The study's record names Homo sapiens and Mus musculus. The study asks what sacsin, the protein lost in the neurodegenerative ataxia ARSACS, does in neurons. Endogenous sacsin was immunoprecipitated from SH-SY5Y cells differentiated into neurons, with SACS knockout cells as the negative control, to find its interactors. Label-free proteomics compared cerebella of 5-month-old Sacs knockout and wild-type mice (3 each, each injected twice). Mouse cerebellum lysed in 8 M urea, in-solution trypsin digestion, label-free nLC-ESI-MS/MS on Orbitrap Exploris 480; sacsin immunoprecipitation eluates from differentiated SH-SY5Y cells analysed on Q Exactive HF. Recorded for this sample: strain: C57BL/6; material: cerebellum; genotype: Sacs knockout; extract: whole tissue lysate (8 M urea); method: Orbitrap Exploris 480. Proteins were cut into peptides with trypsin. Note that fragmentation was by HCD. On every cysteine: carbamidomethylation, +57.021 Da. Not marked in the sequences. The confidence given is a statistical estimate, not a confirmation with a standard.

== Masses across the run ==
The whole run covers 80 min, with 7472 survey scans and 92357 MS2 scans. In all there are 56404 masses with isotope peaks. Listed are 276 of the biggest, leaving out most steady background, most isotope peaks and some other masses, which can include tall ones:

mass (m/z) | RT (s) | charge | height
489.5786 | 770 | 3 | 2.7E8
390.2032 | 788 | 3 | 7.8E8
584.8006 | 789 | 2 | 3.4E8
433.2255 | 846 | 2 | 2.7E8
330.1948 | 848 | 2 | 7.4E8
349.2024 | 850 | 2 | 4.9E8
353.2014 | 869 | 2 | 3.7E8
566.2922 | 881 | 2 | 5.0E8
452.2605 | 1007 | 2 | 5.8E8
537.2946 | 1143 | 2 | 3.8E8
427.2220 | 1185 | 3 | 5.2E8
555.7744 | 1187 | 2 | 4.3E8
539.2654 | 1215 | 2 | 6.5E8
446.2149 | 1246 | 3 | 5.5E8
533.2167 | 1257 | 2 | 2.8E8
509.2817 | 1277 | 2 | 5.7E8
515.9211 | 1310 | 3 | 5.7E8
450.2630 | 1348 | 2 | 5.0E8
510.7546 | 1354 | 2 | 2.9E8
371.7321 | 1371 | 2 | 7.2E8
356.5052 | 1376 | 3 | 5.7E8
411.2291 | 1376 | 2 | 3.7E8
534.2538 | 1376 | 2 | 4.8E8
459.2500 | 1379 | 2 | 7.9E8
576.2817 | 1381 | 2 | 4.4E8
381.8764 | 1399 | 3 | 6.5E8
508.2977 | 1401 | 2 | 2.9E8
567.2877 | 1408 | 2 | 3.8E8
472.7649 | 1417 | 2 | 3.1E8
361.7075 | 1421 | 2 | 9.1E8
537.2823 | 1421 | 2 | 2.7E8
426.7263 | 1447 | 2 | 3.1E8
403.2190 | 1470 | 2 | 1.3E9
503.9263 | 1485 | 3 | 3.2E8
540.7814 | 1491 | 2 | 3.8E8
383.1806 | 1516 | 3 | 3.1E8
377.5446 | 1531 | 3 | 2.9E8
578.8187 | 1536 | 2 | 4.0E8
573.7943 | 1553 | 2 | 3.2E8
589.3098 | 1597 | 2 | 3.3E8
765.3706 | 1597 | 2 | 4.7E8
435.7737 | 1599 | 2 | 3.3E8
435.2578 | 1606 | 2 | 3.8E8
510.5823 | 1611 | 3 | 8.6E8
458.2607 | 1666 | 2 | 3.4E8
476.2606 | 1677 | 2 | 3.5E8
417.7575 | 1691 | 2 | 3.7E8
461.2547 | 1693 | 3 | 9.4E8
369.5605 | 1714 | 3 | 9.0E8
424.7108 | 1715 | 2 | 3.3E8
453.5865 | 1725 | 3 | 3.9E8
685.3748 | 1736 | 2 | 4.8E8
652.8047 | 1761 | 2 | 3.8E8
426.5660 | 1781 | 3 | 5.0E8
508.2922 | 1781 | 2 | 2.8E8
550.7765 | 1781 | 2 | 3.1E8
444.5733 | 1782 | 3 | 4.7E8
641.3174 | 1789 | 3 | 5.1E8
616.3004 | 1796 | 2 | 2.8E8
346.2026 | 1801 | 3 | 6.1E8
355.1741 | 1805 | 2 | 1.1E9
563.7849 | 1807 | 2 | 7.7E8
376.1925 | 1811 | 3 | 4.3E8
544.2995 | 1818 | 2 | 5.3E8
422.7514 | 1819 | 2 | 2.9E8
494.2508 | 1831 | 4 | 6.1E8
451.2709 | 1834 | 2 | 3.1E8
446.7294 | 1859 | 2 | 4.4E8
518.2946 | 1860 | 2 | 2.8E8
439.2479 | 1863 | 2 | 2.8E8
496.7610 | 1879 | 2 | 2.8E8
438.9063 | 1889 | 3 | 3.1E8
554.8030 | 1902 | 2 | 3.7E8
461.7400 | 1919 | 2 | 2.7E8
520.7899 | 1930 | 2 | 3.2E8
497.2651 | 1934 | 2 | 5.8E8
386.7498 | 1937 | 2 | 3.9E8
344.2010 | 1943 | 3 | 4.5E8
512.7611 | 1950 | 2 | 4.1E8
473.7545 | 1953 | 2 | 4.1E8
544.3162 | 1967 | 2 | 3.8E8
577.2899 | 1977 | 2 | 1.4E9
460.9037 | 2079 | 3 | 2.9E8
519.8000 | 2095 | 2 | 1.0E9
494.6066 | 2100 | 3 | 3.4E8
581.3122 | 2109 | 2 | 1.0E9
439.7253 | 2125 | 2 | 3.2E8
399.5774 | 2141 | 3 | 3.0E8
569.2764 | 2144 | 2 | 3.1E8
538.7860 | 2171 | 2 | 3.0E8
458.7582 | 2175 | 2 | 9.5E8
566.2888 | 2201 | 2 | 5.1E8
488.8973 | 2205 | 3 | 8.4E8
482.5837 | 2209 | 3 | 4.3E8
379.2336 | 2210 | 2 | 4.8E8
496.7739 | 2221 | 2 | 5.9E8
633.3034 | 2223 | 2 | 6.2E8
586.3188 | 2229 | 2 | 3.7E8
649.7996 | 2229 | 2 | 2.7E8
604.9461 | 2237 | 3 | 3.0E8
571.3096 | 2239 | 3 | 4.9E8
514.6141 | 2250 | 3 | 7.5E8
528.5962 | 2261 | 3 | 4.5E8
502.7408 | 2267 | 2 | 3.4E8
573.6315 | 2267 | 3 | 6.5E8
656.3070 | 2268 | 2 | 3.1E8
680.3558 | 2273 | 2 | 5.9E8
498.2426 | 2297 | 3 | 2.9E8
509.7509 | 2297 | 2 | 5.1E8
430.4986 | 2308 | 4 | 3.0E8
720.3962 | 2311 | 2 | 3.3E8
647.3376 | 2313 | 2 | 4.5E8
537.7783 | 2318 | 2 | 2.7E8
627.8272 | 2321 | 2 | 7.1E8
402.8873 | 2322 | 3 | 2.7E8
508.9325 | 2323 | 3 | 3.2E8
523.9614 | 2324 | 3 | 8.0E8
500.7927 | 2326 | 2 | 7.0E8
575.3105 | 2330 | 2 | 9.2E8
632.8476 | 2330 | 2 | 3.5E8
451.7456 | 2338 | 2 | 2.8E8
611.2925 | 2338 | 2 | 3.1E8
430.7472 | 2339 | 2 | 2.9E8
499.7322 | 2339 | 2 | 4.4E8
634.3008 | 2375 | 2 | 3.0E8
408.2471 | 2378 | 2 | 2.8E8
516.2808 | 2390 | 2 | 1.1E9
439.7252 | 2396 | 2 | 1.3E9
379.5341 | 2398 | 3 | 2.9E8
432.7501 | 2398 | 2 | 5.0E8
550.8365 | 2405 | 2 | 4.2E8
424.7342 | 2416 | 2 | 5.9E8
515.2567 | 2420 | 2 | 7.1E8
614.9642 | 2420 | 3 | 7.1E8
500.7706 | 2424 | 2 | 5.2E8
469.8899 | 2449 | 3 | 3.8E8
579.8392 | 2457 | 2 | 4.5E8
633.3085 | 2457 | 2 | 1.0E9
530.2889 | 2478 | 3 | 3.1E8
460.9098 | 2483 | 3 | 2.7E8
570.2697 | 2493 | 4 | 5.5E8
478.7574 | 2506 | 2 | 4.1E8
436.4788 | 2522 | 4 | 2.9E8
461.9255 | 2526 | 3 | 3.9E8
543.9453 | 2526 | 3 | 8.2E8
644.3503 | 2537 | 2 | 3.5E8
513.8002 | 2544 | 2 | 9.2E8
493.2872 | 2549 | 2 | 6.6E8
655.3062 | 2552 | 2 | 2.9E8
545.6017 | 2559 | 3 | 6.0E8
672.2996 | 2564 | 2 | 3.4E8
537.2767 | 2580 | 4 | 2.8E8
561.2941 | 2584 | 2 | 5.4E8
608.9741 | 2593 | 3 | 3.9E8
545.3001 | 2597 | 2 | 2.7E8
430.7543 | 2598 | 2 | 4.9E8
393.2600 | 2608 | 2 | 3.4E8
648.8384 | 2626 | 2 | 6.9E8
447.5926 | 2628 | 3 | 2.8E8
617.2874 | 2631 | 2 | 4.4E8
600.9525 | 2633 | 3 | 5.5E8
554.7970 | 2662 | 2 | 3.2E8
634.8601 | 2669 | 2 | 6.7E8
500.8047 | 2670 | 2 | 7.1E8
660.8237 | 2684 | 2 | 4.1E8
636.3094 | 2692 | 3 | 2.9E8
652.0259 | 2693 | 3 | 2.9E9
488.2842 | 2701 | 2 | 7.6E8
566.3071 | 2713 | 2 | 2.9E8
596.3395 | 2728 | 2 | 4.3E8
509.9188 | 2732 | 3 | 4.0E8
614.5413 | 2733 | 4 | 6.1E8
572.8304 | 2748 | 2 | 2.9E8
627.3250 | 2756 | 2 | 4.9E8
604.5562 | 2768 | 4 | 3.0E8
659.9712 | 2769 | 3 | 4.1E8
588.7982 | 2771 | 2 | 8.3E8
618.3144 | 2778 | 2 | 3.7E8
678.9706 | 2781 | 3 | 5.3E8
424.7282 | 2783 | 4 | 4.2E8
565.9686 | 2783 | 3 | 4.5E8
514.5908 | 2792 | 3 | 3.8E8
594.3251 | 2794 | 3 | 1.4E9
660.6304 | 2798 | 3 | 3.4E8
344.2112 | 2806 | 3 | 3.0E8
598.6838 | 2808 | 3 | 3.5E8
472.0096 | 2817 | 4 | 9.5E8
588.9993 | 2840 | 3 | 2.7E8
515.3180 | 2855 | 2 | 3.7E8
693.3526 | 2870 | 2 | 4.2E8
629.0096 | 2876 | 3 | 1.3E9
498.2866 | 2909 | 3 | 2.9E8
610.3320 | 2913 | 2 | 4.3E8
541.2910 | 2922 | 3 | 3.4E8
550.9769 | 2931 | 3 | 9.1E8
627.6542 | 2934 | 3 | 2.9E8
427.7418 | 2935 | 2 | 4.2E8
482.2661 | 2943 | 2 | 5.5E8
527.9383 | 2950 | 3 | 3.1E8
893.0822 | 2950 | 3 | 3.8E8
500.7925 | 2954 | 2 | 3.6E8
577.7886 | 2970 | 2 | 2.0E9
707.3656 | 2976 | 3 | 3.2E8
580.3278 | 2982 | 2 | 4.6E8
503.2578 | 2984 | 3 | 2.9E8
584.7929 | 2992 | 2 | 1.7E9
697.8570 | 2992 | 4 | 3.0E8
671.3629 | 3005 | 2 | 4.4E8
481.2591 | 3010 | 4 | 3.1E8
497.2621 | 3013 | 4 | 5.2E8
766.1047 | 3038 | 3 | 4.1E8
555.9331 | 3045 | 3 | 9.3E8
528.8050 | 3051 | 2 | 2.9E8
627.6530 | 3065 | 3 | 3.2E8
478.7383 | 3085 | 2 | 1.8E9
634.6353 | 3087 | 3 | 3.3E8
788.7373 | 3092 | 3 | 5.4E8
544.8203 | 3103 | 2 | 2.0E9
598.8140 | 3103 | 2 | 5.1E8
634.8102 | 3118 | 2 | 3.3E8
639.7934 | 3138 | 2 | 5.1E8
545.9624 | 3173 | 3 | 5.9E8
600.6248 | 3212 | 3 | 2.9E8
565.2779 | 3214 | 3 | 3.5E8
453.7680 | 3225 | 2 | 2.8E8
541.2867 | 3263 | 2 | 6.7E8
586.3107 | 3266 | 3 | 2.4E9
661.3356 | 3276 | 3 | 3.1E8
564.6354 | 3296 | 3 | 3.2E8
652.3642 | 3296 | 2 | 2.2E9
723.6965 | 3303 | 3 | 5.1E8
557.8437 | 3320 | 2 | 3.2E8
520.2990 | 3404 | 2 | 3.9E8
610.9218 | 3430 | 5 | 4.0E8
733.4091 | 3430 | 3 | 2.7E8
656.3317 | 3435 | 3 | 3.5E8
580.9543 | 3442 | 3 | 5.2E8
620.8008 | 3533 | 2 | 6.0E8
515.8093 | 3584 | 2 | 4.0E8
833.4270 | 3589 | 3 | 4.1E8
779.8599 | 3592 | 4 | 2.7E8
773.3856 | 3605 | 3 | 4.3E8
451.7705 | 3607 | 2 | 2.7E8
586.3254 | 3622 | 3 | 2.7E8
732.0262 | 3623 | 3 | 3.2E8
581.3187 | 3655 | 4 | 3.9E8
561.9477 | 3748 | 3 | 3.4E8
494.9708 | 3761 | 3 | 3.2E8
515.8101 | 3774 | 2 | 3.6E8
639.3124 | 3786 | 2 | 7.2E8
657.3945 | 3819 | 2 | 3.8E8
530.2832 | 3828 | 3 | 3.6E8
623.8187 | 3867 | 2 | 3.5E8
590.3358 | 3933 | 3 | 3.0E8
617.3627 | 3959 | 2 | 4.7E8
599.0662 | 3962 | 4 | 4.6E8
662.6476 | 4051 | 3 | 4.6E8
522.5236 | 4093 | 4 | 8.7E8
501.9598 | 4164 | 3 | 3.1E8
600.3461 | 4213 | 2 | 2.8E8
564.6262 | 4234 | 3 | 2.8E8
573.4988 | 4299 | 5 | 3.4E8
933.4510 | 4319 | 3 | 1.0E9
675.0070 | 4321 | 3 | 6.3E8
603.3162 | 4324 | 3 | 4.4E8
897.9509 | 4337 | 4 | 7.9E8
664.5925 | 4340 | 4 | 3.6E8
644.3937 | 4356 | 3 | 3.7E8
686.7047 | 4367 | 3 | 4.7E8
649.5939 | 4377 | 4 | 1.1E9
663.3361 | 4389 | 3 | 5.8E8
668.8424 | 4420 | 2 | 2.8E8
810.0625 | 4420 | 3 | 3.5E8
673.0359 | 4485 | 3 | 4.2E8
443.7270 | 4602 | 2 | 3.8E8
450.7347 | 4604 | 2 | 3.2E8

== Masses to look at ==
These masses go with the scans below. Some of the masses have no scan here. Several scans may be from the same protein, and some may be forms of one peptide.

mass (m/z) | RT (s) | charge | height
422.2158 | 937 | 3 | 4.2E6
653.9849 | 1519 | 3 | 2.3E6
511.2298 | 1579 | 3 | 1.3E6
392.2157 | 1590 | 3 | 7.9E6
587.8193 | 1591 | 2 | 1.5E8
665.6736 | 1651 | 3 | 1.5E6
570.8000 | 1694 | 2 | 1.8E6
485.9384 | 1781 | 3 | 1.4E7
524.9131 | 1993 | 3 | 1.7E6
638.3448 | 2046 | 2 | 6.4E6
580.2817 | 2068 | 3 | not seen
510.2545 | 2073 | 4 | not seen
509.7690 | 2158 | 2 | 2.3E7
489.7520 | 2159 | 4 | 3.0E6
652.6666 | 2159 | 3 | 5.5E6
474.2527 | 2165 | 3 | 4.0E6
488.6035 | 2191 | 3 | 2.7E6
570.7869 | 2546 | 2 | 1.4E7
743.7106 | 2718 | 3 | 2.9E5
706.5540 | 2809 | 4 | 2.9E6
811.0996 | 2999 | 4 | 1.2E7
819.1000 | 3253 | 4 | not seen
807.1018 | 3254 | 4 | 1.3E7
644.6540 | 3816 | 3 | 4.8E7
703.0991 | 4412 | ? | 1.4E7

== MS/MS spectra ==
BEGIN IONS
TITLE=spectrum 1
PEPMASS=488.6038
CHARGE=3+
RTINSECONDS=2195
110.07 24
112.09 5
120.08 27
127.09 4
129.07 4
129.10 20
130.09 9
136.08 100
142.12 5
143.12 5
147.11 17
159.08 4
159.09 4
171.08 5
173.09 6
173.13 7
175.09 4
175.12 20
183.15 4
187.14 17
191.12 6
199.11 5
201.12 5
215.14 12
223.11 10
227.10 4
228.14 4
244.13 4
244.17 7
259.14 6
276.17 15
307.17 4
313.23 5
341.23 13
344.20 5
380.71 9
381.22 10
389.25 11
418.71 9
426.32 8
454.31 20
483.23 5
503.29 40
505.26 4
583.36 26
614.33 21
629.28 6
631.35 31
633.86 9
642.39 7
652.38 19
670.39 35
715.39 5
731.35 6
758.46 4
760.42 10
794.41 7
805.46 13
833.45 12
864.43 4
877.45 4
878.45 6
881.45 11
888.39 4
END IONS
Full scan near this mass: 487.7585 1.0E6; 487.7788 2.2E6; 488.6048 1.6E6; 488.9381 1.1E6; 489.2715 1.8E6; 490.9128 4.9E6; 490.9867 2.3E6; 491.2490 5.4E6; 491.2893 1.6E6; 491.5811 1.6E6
What it could be:
  RALIESYQNLTR 0.99
Interpreted peaks:
mz,ion
175.12,y1
276.17,y2
389.25,y3
503.29,y4
631.35,y5
794.41,y6
881.45,y7
341.23,b3
454.31,b4
583.36,b5
670.39,b6
833.45,b7
259.14,y2-NH3
614.33,y5-NH3
307.17,y5-H2O++
864.43,y7-NH3
652.38,b6-H2O
313.23,a3
426.32,a4
642.39,a6
805.46,a7
187.14,int. LT-CO
215.14,int. LT
228.14,int. NL
112.09,Imm-R-NH3
136.08,Imm-Y

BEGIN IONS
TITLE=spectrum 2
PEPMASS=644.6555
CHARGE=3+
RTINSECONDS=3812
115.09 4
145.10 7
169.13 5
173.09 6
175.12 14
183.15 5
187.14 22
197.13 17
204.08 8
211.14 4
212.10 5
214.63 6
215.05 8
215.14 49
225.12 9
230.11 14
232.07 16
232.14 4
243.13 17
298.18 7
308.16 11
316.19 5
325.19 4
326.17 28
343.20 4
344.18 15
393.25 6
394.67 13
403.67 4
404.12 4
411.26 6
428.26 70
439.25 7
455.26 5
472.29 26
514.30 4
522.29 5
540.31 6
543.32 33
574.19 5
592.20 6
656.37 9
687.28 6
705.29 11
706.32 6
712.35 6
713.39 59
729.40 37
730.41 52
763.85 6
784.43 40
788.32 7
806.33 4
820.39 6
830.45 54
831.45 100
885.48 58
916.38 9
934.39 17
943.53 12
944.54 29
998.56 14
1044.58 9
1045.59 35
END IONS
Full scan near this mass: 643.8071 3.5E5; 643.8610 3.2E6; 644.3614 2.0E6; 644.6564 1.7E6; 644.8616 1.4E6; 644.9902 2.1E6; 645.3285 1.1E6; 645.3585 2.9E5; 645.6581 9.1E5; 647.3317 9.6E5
What it could be:
  ACGDSTLTQITAGLDPVGR 0.99
Interpreted peaks:
mz,ion
175.12,y1
232.14,y2
428.26,y4
214.63,y4++
656.37,y6
713.39,y7
784.43,y8
885.48,y9
998.56,y10
232.07,b2
592.20,b6
705.29,b7
806.33,b8
934.39,b9
574.19,b6-H2O
687.28,b7-H2O
788.32,b8-H2O
916.38,b9-H2O
204.08,a2
212.10,int. TAG-H2O
230.11,int. TAG
298.18,int. TLT-H2O
316.19,int. TLT
325.19,int. LTQ-H2O
326.17,int. LDP
343.20,int. LTQ
Likely interfering peptide: ELTITWAPLSR, 2+, precursor 643.86. Ions: b2 243.13, b3 344.18, y4 472.29, y6 729.40, y7 830.45, y8 943.53, y9 1044.58

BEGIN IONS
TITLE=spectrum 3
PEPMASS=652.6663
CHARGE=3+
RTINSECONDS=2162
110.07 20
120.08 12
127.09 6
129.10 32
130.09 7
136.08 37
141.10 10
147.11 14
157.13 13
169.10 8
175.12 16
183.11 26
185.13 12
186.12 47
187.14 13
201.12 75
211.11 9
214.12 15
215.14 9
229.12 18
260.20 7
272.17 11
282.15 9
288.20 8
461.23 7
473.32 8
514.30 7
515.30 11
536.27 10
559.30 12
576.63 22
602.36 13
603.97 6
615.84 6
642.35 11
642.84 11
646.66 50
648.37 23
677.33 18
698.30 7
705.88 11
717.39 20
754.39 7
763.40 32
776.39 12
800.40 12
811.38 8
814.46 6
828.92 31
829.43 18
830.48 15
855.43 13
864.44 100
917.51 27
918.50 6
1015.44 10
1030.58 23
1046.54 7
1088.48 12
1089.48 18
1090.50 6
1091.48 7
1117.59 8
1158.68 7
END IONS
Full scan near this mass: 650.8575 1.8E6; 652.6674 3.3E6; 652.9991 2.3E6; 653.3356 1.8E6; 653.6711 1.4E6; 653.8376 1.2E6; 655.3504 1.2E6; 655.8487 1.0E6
What it could be:
  EVAMDDHKLSLDELGRK 0.99
Interpreted peaks:
mz,ion
147.11,y1
473.32,y4
602.36,y5
717.39,y6
830.48,y7
917.51,y8
1030.58,y9
1158.68,y10
648.37,y11++
705.88,y12++
763.40,y13++
828.92,y14++
864.44,y15++
576.63,y15+++
229.12,b2
129.10,y1-H2O
130.09,y1-NH3
754.39,y13-H2O++
855.43,y15-H2O++
211.11,b2-H2O
282.15,b3-H2O
201.12,a2
646.66,p-H2O+++
110.07,Imm-H

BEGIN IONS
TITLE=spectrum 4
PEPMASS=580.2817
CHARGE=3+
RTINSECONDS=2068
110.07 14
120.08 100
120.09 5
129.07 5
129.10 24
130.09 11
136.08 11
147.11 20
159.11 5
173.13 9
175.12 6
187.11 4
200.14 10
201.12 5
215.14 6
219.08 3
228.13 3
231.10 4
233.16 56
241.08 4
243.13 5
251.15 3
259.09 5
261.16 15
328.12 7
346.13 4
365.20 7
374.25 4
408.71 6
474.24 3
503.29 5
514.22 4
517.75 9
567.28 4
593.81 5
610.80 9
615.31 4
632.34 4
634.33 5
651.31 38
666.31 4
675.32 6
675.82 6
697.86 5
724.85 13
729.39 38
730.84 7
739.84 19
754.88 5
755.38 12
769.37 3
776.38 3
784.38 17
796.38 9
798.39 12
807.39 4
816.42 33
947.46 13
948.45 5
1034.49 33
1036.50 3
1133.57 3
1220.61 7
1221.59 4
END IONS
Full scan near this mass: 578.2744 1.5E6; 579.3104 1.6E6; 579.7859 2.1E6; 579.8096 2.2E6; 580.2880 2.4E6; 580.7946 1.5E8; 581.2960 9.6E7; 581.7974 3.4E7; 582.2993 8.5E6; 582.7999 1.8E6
What it could be:
  FLEESVSMSPEERAK 0.99
Interpreted peaks:
mz,ion
147.11,y1
374.25,y3
503.29,y4
632.34,y5
729.39,y6
365.20,y6++
816.42,y7
408.71,y7++
947.46,y8
474.24,y8++
1034.49,y9
517.75,y9++
1133.57,y10
567.28,y10++
1220.61,y11
610.80,y11++
675.32,y12++
739.84,y13++
796.38,y14++
261.16,b2
129.10,y1-H2O
130.09,y1-NH3
200.14,y2-H2O
201.12,y2-NH3
615.31,y5-NH3
666.31,y12-H2O++
730.84,y13-H2O++
233.16,a2
159.11,int. SV-CO
187.11,int. SV
215.14,int. LE-CO
219.08,int. SM
231.10,int. EE-CO
241.08,int. EE-H2O
243.13,int. LE
259.09,int. EE
328.12,int. EES-H2O
346.13,int. EES
120.08,Imm-F
675.82,y12++ isotope

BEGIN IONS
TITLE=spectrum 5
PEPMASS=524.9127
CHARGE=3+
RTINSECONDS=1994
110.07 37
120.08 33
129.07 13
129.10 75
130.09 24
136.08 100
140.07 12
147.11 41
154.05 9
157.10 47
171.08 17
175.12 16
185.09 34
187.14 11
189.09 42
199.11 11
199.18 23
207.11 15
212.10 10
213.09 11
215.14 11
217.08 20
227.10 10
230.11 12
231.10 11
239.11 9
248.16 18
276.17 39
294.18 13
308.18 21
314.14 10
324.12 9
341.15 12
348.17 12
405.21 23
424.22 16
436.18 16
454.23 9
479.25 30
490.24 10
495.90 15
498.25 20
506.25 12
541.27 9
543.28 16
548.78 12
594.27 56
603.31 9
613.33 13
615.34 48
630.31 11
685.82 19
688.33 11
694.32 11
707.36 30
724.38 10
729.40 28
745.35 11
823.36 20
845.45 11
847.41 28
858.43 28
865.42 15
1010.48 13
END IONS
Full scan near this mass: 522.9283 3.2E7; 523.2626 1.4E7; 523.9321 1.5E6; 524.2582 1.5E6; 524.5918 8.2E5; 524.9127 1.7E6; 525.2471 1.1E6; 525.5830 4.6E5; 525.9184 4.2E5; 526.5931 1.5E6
What it could be:
  SPEFTH[+15.9949]ENPLETR 0.60
  anything else 0.40
Interpreted peaks:
mz,ion
175.12,y1
276.17,y2
615.34,y5
308.18,y5++
729.40,y6
858.43,y7
506.25,y8++
630.31,y10++
495.90,y12+++
185.09,b2
314.14,b3
685.82,y11-H2O++
157.10,a2
341.15,int. ENP
454.23,int. ENPL
110.07,Imm-H
120.08,Imm-F

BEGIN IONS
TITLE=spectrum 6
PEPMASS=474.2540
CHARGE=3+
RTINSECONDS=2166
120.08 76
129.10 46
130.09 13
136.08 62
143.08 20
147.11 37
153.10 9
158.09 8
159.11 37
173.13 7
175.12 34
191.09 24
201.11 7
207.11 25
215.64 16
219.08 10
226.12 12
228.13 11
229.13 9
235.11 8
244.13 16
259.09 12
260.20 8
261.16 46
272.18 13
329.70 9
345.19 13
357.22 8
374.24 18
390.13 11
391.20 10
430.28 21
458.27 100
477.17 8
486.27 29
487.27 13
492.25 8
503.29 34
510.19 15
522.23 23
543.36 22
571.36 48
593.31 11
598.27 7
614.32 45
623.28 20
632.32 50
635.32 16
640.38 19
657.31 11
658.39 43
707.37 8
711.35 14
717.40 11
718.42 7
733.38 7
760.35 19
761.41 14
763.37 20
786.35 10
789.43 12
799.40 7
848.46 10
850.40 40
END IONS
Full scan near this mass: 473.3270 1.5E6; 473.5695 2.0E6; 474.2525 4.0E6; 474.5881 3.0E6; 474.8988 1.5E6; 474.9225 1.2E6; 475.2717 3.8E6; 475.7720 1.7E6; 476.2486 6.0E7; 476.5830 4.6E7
What it could be:
  TRSLISMEEINK 0.99
Interpreted peaks:
mz,ion
147.11,y1
261.16,y2
374.24,y3
503.29,y4
632.32,y5
763.37,y6
850.40,y7
345.19,b3
458.27,b4
571.36,b5
658.39,b6
329.70,b6++
789.43,b7
129.10,y1-H2O
130.09,y1-NH3
244.13,y2-NH3
614.32,y5-H2O
640.38,b6-H2O
430.28,a4
543.36,a5
191.09,int. SM-CO
219.08,int. SM
228.13,int. IN
259.09,int. EE
357.22,int. RSL
390.13,int. MEE
477.17,int. SMEE

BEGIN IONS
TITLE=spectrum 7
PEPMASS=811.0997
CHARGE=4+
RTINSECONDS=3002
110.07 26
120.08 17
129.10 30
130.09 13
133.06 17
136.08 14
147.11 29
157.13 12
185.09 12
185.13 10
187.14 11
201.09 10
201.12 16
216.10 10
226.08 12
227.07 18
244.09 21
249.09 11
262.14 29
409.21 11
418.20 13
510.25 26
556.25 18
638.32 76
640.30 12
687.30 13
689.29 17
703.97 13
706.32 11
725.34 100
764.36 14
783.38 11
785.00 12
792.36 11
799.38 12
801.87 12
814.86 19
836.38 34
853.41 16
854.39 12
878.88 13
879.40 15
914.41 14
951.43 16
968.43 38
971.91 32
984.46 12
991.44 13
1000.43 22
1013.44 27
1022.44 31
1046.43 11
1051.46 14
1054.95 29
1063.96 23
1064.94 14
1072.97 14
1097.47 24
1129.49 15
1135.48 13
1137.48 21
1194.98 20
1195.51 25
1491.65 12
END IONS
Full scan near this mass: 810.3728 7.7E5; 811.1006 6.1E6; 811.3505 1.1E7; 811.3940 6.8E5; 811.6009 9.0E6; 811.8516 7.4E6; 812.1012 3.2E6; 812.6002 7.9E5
What it could be:
  M[+15.9949]TVAHMWFDNQIHEADTTEDQSGATFDK 0.99
Interpreted peaks:
mz,ion
147.11,y1
262.14,y2
409.21,y3
510.25,y4
638.32,y6
725.34,y7
853.41,y8
968.43,y9
1097.47,y10
249.09,b2
556.25,b5
687.30,b6
1135.48,b9
689.29,b11++
878.88,b14++
914.41,b15++
971.91,b16++
1022.44,b17++
1072.97,b18++
1137.48,b19++
1194.98,b20++
129.10,y1-H2O
130.09,y1-NH3
836.38,y8-NH3
418.20,y8-H2O++
185.09,b2-CH4SO
1013.44,b17-H2O++
1063.96,b18-H2O++
201.09,int. EA
201.12,int. TV
216.10,int. QS
244.09,int. DQ
110.07,Imm-H
120.08,Imm-F

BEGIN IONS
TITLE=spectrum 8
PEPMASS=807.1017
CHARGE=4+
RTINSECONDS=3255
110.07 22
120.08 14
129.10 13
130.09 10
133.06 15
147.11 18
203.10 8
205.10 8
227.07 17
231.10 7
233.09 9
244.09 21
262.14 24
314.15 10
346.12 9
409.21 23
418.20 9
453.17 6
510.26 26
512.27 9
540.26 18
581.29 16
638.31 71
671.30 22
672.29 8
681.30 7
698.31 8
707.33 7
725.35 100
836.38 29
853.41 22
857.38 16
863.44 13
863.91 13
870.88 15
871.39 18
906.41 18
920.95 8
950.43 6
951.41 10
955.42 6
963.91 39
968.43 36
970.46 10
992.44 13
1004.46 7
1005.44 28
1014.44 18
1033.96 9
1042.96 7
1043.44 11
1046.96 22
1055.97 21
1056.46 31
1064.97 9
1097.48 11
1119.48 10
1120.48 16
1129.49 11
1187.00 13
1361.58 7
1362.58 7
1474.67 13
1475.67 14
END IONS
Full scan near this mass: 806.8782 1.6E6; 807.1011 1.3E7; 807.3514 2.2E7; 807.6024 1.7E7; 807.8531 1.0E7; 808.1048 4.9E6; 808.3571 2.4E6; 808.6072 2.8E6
Relative to scan 7, the neutral mass is about 15.99 Da lighter. Shared peaks include scan 7's y2, y3, y4, y6, y7, y8, y9 and y10. Shifted by that mass, divided by the ion's charge: that scan's b2 to 233.09, b5 to 540.26, b6 to 671.30, b9 to 1119.48, b11++ to 681.30.
What it could be:
  MTVAHMWFDNQIHEADTTEDQSGATFDK 0.99
Interpreted peaks:
mz,ion
147.11,y1
262.14,y2
409.21,y3
510.26,y4
581.29,y5
638.31,y6
725.35,y7
853.41,y8
968.43,y9
1097.48,y10
233.09,b2
540.26,b5
671.30,b6
857.38,b7
1004.46,b8
1119.48,b9
1361.58,b11
681.30,b11++
1474.67,b12
870.88,b14++
906.41,b15++
963.91,b16++
1014.44,b17++
1064.97,b18++
1129.49,b19++
1187.00,b20++
129.10,y1-H2O
130.09,y1-NH3
707.33,y7-H2O
836.38,y8-NH3
418.20,y8-H2O++
950.43,y9-H2O
951.41,y9-NH3
314.15,b3-H2O
672.29,b11-H2O++
1005.44,b17-H2O++
1055.97,b18-H2O++
1056.46,b18-NH3++
1120.48,b19-H2O++
205.10,a2
203.10,int. TT
231.10,int. TE
244.09,int. DQ
346.12,int. TED
453.17,int. HEAD
110.07,Imm-H
120.08,Imm-F
871.39,b14++ isotope
1362.58,b11 isotope
1475.67,b12 isotope

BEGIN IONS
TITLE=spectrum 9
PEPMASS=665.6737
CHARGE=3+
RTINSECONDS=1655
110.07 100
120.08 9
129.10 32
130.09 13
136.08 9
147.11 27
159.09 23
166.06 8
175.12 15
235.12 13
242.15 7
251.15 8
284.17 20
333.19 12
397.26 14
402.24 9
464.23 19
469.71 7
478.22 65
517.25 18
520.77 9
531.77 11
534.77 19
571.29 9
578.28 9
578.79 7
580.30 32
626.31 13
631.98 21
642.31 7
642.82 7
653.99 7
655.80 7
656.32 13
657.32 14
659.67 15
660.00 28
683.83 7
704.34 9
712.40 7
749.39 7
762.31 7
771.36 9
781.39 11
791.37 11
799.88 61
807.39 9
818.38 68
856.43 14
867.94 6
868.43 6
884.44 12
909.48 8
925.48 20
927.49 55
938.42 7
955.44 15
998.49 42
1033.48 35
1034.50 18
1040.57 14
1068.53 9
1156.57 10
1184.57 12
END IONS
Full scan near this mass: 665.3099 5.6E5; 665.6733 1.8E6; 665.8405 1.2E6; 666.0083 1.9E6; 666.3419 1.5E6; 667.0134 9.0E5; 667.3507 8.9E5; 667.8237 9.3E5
What it could be:
  RMESSINHISQTVDIHK 0.99
Interpreted peaks:
mz,ion
147.11,y1
284.17,y2
397.26,y3
712.40,y6
927.49,y8
1040.57,y9
704.34,b6
818.38,b7
955.44,b8
478.22,b8++
1068.53,b9
534.77,b9++
578.28,b10++
642.31,b11++
799.88,b14++
856.43,b15++
129.10,y1-H2O
130.09,y1-NH3
909.48,y8-H2O
938.42,b8-NH3
469.71,b8-NH3++
683.83,b12-H2O++
791.37,b14-NH3++
659.67,p-H2O+++
660.00,p-NH3+++
251.15,int. HI
110.07,Imm-H

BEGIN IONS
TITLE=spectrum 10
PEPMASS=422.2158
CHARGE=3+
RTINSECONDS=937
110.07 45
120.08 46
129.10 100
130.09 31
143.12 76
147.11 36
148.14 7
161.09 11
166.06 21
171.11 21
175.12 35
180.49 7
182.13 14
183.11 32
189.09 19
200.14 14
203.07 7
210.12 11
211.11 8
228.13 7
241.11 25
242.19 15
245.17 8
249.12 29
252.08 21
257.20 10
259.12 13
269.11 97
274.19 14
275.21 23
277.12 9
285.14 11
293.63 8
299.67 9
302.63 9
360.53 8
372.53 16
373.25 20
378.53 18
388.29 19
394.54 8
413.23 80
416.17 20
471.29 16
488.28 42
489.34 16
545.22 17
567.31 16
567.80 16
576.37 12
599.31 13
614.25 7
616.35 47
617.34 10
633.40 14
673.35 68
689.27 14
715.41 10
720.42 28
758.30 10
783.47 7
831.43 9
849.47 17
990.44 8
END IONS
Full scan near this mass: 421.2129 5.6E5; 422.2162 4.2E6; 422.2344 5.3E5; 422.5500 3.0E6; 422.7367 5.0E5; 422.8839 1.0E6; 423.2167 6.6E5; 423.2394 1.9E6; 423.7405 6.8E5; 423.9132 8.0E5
What it could be:
  MHFESGSTLKK 0.99
Interpreted peaks:
mz,ion
147.11,y1
275.21,y2
388.29,y3
489.34,y4
245.17,y4++
576.37,y5
633.40,y6
720.42,y7
849.47,y8
567.31,y10++
378.53,y10+++
269.11,b2
416.17,b3
545.22,b4
689.27,b6
990.44,b9
129.10,y1-H2O
130.09,y1-NH3
257.20,y2-H2O
614.25,b5-H2O
758.30,b7-H2O
241.11,a2
110.07,Imm-H
120.08,Imm-F

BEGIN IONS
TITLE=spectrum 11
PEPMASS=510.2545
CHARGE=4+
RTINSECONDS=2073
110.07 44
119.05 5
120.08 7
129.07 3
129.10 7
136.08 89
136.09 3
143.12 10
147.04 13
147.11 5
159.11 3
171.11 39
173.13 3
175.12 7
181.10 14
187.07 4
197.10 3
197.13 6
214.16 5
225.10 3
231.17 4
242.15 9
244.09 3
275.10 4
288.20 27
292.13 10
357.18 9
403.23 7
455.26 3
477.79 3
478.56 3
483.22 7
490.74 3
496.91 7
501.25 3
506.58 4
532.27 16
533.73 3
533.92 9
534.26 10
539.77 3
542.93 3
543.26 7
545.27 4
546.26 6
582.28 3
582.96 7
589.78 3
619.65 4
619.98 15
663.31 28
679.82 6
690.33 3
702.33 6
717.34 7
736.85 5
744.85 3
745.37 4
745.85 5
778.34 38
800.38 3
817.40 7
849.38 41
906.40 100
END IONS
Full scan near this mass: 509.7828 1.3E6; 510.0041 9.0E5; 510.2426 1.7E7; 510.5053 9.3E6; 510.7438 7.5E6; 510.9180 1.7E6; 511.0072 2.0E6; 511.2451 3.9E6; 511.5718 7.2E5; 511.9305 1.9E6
What it could be:
  YQLSIHEREDSPQSHVL 0.65
  anything else 0.35
Interpreted peaks:
mz,ion
231.17,y2
455.26,y4
717.34,y12++
478.56,y12+++
817.40,y14++
545.27,y14+++
292.13,b2
679.82,b11++
275.10,b2-NH3
110.07,Imm-H
136.08,Imm-Y

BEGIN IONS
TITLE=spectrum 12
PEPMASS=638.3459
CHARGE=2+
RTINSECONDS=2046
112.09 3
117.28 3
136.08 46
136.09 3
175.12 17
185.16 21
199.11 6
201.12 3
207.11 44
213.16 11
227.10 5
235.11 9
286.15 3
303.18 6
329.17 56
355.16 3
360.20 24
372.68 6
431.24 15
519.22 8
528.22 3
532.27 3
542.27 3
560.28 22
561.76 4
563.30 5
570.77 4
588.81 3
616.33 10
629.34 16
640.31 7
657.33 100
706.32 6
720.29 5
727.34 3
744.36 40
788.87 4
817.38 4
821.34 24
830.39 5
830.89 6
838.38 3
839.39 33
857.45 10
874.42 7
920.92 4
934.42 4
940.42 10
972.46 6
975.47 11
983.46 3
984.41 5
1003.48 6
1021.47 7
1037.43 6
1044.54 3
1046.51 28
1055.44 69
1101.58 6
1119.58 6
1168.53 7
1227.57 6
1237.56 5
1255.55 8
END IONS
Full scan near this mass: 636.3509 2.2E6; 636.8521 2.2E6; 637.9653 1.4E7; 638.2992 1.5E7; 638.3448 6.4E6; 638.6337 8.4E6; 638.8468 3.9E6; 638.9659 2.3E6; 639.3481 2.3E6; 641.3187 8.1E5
What it could be:
  VIATGDRTVMGR 0.99
Interpreted peaks:
mz,ion
175.12,y1
563.30,y5
360.20,y6++
532.27,y10++
588.81,y11++
213.16,b2
1101.58,b11
874.42,y8-NH3
975.47,y9-NH3
1046.51,y10-NH3
185.16,a2
629.34,p-H2O++
112.09,Imm-R-NH3

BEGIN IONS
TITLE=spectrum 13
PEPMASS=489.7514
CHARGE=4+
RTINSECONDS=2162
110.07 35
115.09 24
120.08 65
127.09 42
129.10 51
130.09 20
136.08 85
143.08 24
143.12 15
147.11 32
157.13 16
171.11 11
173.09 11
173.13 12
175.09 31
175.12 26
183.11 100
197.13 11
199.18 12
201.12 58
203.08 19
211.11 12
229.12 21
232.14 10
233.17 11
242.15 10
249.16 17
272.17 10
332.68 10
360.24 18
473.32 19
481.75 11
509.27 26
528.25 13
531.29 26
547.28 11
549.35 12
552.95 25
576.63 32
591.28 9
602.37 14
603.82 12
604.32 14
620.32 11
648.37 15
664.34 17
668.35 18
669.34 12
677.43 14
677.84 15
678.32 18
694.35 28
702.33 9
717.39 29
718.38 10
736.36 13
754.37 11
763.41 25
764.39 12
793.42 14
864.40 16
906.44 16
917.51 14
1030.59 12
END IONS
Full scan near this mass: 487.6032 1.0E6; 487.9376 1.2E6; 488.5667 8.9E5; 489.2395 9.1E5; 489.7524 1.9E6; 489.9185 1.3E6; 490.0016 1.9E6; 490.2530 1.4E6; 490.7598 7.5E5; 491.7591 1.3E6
The same neutral mass as scan 3, in a different charge state and at about the same time. Recurring here: that scan's y4, y5, y6, y8, y9, y11++, y13++ and y15+++.
What it could be:
  EVAMDDHKLSLDELGRK 0.99
Interpreted peaks:
mz,ion
147.11,y1
360.24,y3
473.32,y4
602.37,y5
717.39,y6
917.51,y8
1030.59,y9
648.37,y11++
763.41,y13++
509.27,y13+++
552.95,y14+++
576.63,y15+++
229.12,b2
129.10,y1-H2O
130.09,y1-NH3
211.11,b2-H2O
201.12,a2
110.07,Imm-H

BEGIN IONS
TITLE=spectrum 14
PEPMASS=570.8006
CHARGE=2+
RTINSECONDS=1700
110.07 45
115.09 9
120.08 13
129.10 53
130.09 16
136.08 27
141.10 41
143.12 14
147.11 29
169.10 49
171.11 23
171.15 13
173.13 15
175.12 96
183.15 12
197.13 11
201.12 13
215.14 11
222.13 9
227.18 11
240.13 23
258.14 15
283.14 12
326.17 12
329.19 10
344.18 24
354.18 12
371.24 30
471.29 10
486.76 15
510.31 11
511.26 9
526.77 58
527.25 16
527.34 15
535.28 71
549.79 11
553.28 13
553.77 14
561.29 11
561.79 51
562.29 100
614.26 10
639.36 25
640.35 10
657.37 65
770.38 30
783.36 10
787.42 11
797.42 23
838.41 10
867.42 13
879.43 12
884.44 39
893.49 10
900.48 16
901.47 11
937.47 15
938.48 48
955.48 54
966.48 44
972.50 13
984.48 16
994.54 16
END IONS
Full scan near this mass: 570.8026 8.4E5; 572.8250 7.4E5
What it could be:
  APANMERPVR 0.99
Interpreted peaks:
mz,ion
175.12,y1
371.24,y3
527.34,y4
787.42,y6
901.47,y7
972.50,y8
486.76,y8++
535.28,y9++
169.10,b2
240.13,b3
354.18,b4
614.26,b6
867.42,b8
966.48,b9
510.31,y4-NH3
639.36,y5-NH3
884.44,y7-NH3
955.48,y8-NH3
526.77,y9-NH3++
222.13,b3-H2O
141.10,a2
561.79,p-H2O++
562.29,p-NH3++
197.13,int. PV
283.14,int. PAN

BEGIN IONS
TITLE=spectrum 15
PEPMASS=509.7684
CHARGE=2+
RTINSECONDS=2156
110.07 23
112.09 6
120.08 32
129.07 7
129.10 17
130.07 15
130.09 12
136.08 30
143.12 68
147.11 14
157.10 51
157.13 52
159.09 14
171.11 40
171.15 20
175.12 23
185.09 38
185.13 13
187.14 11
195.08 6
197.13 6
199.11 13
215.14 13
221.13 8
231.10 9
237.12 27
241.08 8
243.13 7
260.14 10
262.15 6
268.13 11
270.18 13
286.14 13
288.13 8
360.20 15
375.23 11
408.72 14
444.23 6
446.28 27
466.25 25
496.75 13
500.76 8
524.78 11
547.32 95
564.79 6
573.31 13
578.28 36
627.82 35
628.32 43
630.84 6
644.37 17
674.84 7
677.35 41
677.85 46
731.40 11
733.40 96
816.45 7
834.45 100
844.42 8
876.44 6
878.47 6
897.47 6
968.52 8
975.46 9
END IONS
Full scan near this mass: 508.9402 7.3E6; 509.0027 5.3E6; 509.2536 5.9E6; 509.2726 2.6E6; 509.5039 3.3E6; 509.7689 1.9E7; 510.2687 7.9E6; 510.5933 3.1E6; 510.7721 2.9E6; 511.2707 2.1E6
What it could be:
  SPTWTALSR 0.99
Interpreted peaks:
mz,ion
175.12,y1
262.15,y2
375.23,y3
446.28,y4
547.32,y5
733.40,y6
834.45,y7
466.25,y8++
185.09,b2
286.14,b3
844.42,b8
408.72,y7-H2O++
268.13,b3-H2O
157.10,a2
500.76,p-H2O++
112.09,Imm-R-NH3
159.09,Imm-W

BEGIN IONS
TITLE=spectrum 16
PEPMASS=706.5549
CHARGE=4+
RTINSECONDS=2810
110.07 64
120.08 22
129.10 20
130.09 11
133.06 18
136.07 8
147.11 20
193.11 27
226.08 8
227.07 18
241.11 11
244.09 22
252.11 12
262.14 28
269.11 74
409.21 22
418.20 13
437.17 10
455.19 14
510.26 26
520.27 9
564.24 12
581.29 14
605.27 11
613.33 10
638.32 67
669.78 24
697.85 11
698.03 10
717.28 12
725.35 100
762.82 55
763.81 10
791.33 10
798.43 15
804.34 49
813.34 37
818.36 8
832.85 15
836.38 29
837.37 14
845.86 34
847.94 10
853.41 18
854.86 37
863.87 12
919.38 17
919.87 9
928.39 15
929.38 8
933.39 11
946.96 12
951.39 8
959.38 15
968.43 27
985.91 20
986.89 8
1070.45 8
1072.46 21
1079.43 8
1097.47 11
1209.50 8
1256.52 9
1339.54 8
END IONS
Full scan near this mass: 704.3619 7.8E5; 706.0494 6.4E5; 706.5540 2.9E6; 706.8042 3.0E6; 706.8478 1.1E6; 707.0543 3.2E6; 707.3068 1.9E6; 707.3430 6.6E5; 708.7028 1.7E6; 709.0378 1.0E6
Against scan 8, this peptide measures about 402.19 Da lighter. Shared peaks include that scan's y3, y4, y5, y6, y7, y8, y9 and y10. Moved by the same mass: that scan's b6 to 269.11 (b2 here), b7 to 455.19 (b3 here), b9 to 717.28 (b5 here), b11 to 959.38 (b7 here), b12 to 1072.46 (b8 here).
What it could be:
  HMWFDNQIHEADTTEDQSGATFDK 0.99
Interpreted peaks:
mz,ion
147.11,y1
262.14,y2
409.21,y3
510.26,y4
581.29,y5
638.32,y6
725.35,y7
853.41,y8
968.43,y9
1097.47,y10
269.11,b2
455.19,b3
717.28,b5
959.38,b7
1072.46,b8
1209.50,b9
605.27,b9++
669.78,b10++
762.82,b12++
813.34,b13++
863.87,b14++
928.39,b15++
985.91,b16++
129.10,y1-H2O
130.09,y1-NH3
836.38,y8-NH3
418.20,y8-H2O++
951.39,y9-NH3
437.17,b3-H2O
804.34,b13-H2O++
854.86,b14-H2O++
919.38,b15-H2O++
919.87,b15-NH3++
241.11,a2
244.09,int. DQ
110.07,Imm-H
120.08,Imm-F

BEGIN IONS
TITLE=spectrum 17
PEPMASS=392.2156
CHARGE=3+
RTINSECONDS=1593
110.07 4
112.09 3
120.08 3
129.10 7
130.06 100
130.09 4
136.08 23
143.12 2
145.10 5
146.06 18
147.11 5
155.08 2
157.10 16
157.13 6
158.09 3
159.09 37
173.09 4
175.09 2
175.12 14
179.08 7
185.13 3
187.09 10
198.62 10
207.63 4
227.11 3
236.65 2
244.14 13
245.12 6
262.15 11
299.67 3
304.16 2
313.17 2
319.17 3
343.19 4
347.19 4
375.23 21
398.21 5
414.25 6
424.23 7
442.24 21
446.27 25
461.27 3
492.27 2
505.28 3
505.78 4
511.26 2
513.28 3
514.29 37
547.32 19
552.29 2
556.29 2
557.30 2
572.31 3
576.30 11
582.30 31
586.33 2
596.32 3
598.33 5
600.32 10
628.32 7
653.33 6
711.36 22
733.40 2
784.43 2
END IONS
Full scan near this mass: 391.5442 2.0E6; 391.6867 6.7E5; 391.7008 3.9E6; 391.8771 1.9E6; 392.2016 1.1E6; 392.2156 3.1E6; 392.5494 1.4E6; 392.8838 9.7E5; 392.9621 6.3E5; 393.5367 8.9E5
Compared with scan 15, the neutral mass is about 156.10 Da heavier. Recurring here: scan 15's y1, y2, y3, y4, y5 and y6. Shifted by that mass: scan 15's b3 to 442.24 (b4 here).
What it could be:
  RSPTWTALSR 0.99
Interpreted peaks:
mz,ion
175.12,y1
262.15,y2
375.23,y3
446.27,y4
547.32,y5
733.40,y6
244.14,b2
442.24,b4
628.32,b5
158.09,y1-NH3
245.12,y2-NH3
227.11,b2-NH3
424.23,b4-H2O
711.36,b6-H2O
414.25,a4
112.09,Imm-R-NH3
159.09,Imm-W

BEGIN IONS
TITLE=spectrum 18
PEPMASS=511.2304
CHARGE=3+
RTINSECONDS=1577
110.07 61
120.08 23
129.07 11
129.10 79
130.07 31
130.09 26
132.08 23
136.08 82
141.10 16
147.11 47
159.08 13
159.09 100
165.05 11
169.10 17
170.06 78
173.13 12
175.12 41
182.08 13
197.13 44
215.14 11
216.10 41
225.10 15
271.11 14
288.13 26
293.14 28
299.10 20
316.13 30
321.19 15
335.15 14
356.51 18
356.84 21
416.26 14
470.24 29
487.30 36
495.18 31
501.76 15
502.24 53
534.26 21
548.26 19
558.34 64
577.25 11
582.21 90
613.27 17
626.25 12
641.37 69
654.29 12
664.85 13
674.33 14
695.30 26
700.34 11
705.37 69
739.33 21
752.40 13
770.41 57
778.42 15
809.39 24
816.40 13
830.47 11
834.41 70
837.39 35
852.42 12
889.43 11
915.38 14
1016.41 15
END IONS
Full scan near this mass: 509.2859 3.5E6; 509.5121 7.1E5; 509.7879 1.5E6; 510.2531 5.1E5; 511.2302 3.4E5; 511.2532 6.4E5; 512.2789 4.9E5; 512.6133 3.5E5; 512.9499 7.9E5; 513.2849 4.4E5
What it could be:
  [-18.0106]-ELPGHTGYLSCCR 0.70
  anything else 0.30
Interpreted peaks:
mz,ion
175.12,y1
335.15,y2
495.18,y3
582.21,y4
695.30,y5
915.38,y7
1016.41,y8
577.25,y9++
654.29,y11++
674.33,b7
837.39,b8
197.13,a2
809.39,a8
613.27,int. PGHTGY
110.07,Imm-H
136.08,Imm-Y

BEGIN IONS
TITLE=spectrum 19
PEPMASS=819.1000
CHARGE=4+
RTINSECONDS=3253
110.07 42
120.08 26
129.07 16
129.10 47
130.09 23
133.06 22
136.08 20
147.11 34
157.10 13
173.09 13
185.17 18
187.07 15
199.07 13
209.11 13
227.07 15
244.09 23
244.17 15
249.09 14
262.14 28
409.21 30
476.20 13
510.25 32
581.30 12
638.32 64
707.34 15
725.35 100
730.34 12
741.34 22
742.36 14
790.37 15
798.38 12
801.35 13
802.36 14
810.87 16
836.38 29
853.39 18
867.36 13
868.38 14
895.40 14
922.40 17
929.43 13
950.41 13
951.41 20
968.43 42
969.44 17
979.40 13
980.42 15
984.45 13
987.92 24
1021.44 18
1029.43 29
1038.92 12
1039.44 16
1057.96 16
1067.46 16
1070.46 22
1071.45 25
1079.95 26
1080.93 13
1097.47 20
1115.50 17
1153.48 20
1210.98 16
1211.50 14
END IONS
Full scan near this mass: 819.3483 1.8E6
What it could be:
  M[+15.9949]TVAHMW[+31.9898]FDNQIHEADTTEDQSGATFDK 0.20
  M[+15.9949]TVAHM[+31.9898]WFDNQIHEADTTEDQSGATFDK 0.15
  anything else 0.65
The peaks do not settle the modification site.
Interpreted peaks (best match):
mz,ion
147.11,y1
262.14,y2
409.21,y3
510.25,y4
581.30,y5
638.32,y6
725.35,y7
853.39,y8
968.43,y9
1097.47,y10
249.09,b2
987.92,b16++
1153.48,b19++
1210.98,b20++
129.10,y1-H2O
130.09,y1-NH3
707.34,y7-H2O
836.38,y8-NH3
950.41,y9-H2O
951.41,y9-NH3
476.20,y9-NH3++
867.36,y16-H2O++
979.40,b16-NH3++
1029.43,b17-H2O++
1079.95,b18-H2O++
129.07,int. GA
173.09,int. AT
187.07,int. AD
244.09,int. DQ
110.07,Imm-H
120.08,Imm-F

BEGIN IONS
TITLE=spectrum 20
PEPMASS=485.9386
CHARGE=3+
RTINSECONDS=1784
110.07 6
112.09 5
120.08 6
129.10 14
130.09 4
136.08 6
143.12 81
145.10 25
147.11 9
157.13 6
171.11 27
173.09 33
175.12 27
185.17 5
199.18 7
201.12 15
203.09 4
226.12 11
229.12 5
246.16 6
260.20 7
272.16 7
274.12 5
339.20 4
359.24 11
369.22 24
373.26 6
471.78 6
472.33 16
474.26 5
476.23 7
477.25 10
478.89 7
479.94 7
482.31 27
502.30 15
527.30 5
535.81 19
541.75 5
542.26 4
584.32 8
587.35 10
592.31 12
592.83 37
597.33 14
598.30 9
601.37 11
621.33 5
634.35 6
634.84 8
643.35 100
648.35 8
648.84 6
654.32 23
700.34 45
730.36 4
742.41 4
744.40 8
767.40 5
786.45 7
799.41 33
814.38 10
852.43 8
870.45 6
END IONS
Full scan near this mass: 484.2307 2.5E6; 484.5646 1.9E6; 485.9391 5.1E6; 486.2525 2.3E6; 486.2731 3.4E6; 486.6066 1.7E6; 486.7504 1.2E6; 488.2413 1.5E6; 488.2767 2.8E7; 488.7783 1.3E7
What it could be:
  GLTNQRAQDILAR 0.99
Interpreted peaks:
mz,ion
175.12,y1
246.16,y2
359.24,y3
472.33,y4
587.35,y5
786.45,y7
471.78,y8++
535.81,y9++
592.83,y10++
643.35,y11++
171.11,b2
272.16,b3
527.30,y9-NH3++
584.32,y10-NH3++
634.35,y11-H2O++
634.84,y11-NH3++
852.43,b8-NH3
143.12,a2
479.94,p-H2O+++
112.09,Imm-R-NH3
Likely interfering peptide: KPPPDGPYVEVVR, 3+, precursor 484.93. Ions: y3 373.26, y4 502.30, b6 592.31, y5 601.37

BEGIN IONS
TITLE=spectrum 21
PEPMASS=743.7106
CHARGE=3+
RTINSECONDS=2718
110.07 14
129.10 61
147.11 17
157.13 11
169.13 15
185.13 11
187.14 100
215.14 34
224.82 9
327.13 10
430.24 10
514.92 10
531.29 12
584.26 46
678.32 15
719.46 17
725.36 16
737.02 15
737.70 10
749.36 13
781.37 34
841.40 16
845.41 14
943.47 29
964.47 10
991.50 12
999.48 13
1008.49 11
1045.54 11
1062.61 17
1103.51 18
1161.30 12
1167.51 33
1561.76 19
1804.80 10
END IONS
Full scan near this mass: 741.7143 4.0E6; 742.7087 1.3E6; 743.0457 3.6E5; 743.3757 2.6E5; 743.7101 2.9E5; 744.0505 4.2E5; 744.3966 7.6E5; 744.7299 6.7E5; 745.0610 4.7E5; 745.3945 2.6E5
What it could be:
  TLEPVKPPTVPNDYM[+15.9949]TSPAR 0.90
Interpreted peaks:
mz,ion
430.24,y4
531.29,y5
678.32,y6
841.40,y7
1167.51,y10
584.26,y10++
1561.76,y14
781.37,y14++
845.41,y15++
943.47,y17++
215.14,b2
1062.61,b10
1103.51,y10-CH4SO
999.48,y18-NH3++
187.14,a2
737.70,p-H2O+++
327.13,int. PND

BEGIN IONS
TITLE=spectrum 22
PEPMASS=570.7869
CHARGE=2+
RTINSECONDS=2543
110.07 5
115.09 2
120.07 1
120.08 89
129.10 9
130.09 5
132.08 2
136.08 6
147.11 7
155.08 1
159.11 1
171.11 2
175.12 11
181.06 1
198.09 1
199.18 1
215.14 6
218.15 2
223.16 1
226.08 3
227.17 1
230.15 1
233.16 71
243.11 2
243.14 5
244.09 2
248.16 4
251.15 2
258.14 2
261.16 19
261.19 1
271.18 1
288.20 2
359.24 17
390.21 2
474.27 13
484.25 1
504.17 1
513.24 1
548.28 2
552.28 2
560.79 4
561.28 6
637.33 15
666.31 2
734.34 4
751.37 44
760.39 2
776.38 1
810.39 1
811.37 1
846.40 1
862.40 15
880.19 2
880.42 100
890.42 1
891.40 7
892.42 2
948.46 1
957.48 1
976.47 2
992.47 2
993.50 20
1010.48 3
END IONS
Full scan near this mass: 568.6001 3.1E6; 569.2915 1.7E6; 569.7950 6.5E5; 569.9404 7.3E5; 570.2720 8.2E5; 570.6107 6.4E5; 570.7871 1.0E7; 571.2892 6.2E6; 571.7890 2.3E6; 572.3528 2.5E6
What it could be:
  FLENYDAIR 0.99
Interpreted peaks:
mz,ion
175.12,y1
288.20,y2
359.24,y3
474.27,y4
637.33,y5
751.37,y6
880.42,y7
993.50,y8
261.16,b2
390.21,b3
271.18,y2-NH3
734.34,y6-NH3
862.40,y7-H2O
976.47,y8-NH3
233.16,a2
215.14,int. LE-CO
226.08,int. EN-H2O
243.14,int. LE
244.09,int. EN
120.08,Imm-F
136.08,Imm-Y

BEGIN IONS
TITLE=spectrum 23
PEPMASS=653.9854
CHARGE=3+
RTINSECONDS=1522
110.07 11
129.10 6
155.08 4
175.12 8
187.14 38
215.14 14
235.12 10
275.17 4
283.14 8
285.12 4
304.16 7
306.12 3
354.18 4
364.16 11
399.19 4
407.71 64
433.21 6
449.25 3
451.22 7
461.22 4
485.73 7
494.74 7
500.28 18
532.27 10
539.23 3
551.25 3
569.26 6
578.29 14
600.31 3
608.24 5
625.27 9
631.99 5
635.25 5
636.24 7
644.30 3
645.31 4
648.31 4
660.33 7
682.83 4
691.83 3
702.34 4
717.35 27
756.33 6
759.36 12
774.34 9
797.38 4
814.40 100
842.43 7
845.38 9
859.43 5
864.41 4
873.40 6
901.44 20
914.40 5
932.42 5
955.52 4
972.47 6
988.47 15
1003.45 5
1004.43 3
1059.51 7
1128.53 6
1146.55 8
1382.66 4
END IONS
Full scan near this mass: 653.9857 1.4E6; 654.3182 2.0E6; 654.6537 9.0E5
What it could be:
  TLPHEPPSEASPGQVEER 0.99
Interpreted peaks:
mz,ion
175.12,y1
304.16,y2
433.21,y3
532.27,y4
660.33,y5
717.35,y6
814.40,y7
407.71,y7++
901.44,y8
451.22,y8++
972.47,y9
1382.66,y13
691.83,y13++
873.40,y16++
215.14,b2
449.25,b4
578.29,b5
859.43,b8
988.47,b9
494.74,b9++
1059.51,b10
1146.55,b11
797.38,y7-NH3
399.19,y7-NH3++
682.83,y13-H2O++
864.41,y16-H2O++
485.73,b9-H2O++
1128.53,b11-H2O
187.14,a2
648.31,p-NH3+++
155.08,int. PG
235.12,int. PH
283.14,int. PGQ
364.16,int. PHE
569.26,int. PPSEAS
110.07,Imm-H

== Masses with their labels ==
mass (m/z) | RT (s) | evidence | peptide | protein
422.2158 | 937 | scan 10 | MHFESGSTLKK | Uchl3
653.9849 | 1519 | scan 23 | TLPHEPPSEASPGQVEER | Epb41l1
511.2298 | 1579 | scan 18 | [-18.0106]-ELPGHTGYLSCCR (uncertain) | Gnb2 (or a close relative), if the peptide is right
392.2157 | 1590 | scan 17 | RSPTWTALSR | Atp1a2
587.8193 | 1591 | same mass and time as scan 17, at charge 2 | RSPTWTALSR | Atp1a2
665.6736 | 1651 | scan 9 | RMESSINHISQTVDIHK | Abi1 (or a close relative)
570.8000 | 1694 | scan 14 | APANMERPVR | Abi1
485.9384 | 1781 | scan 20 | GLTNQRAQDILAR | Atp1a2
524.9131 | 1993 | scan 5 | SPEFTH[+15.9949]ENPLETR (uncertain) | Atp1a2, if the peptide is right
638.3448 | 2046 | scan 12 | VIATGDRTVMGR | Atp1a2
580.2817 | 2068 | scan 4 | FLEESVSMSPEERAK | Uchl3 (or a close relative)
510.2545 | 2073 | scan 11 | YQLSIHEREDSPQSHVL (uncertain) | Atp1a2, if the peptide is right
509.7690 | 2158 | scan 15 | SPTWTALSR | Atp1a2
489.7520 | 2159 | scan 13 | EVAMDDHKLSLDELGRK | Atp1a2
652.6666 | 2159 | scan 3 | EVAMDDHKLSLDELGRK | Atp1a2
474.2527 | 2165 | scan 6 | TRSLISMEEINK | Tsnax
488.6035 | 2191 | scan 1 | RALIESYQNLTR | Abi1
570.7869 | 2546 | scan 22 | FLENYDAIR | Uchl3
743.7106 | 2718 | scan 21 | TLEPVKPPTVPNDYM[+15.9949]TSPAR | Abi1
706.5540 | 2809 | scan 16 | HMWFDNQIHEADTTEDQSGATFDK | Atp1a2
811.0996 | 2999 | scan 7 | M[+15.9949]TVAHMWFDNQIHEADTTEDQSGATFDK | Atp1a2
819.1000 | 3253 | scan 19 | M[+15.9949]TVAHMW[+31.9898]FDNQIHEADTTEDQSGATFDK (only a guess) | Atp1a2, if the peptide is right
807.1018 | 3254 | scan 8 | MTVAHMWFDNQIHEADTTEDQSGATFDK | Atp1a2
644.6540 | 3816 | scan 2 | ACGDSTLTQITAGLDPVGR | Gnb2
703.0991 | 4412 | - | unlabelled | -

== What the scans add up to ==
- Scans 1, 9, 14 and 21: 4 peptides of Abl interactor 1 (Abi1, Q8CBW3). These scans cover residues 17-28, 85-101, 126-135 and 200-219 of its 481 residues. 1 of the peptides could also come from a close relative.
- Scans 3, 7, 8, 12, 13, 15, 16, 17 and 20: 7 peptides of Sodium/potassium-transporting ATPase subunit alpha-2 (Atp1a2, Q6PIE5). These scans cover residues 36-52, 60-72, 256-267 and 384-421 of its 1020 residues. Scans 5, 11 and 19 may belong here too.
- Scans 4, 10 and 22: 3 peptides of Ubiquitin carboxyl-terminal hydrolase isozyme L3 (Uchl3, Q9JKB1). These scans cover residues 111-145 of its 230 residues. 1 of the peptides could also come from a close relative.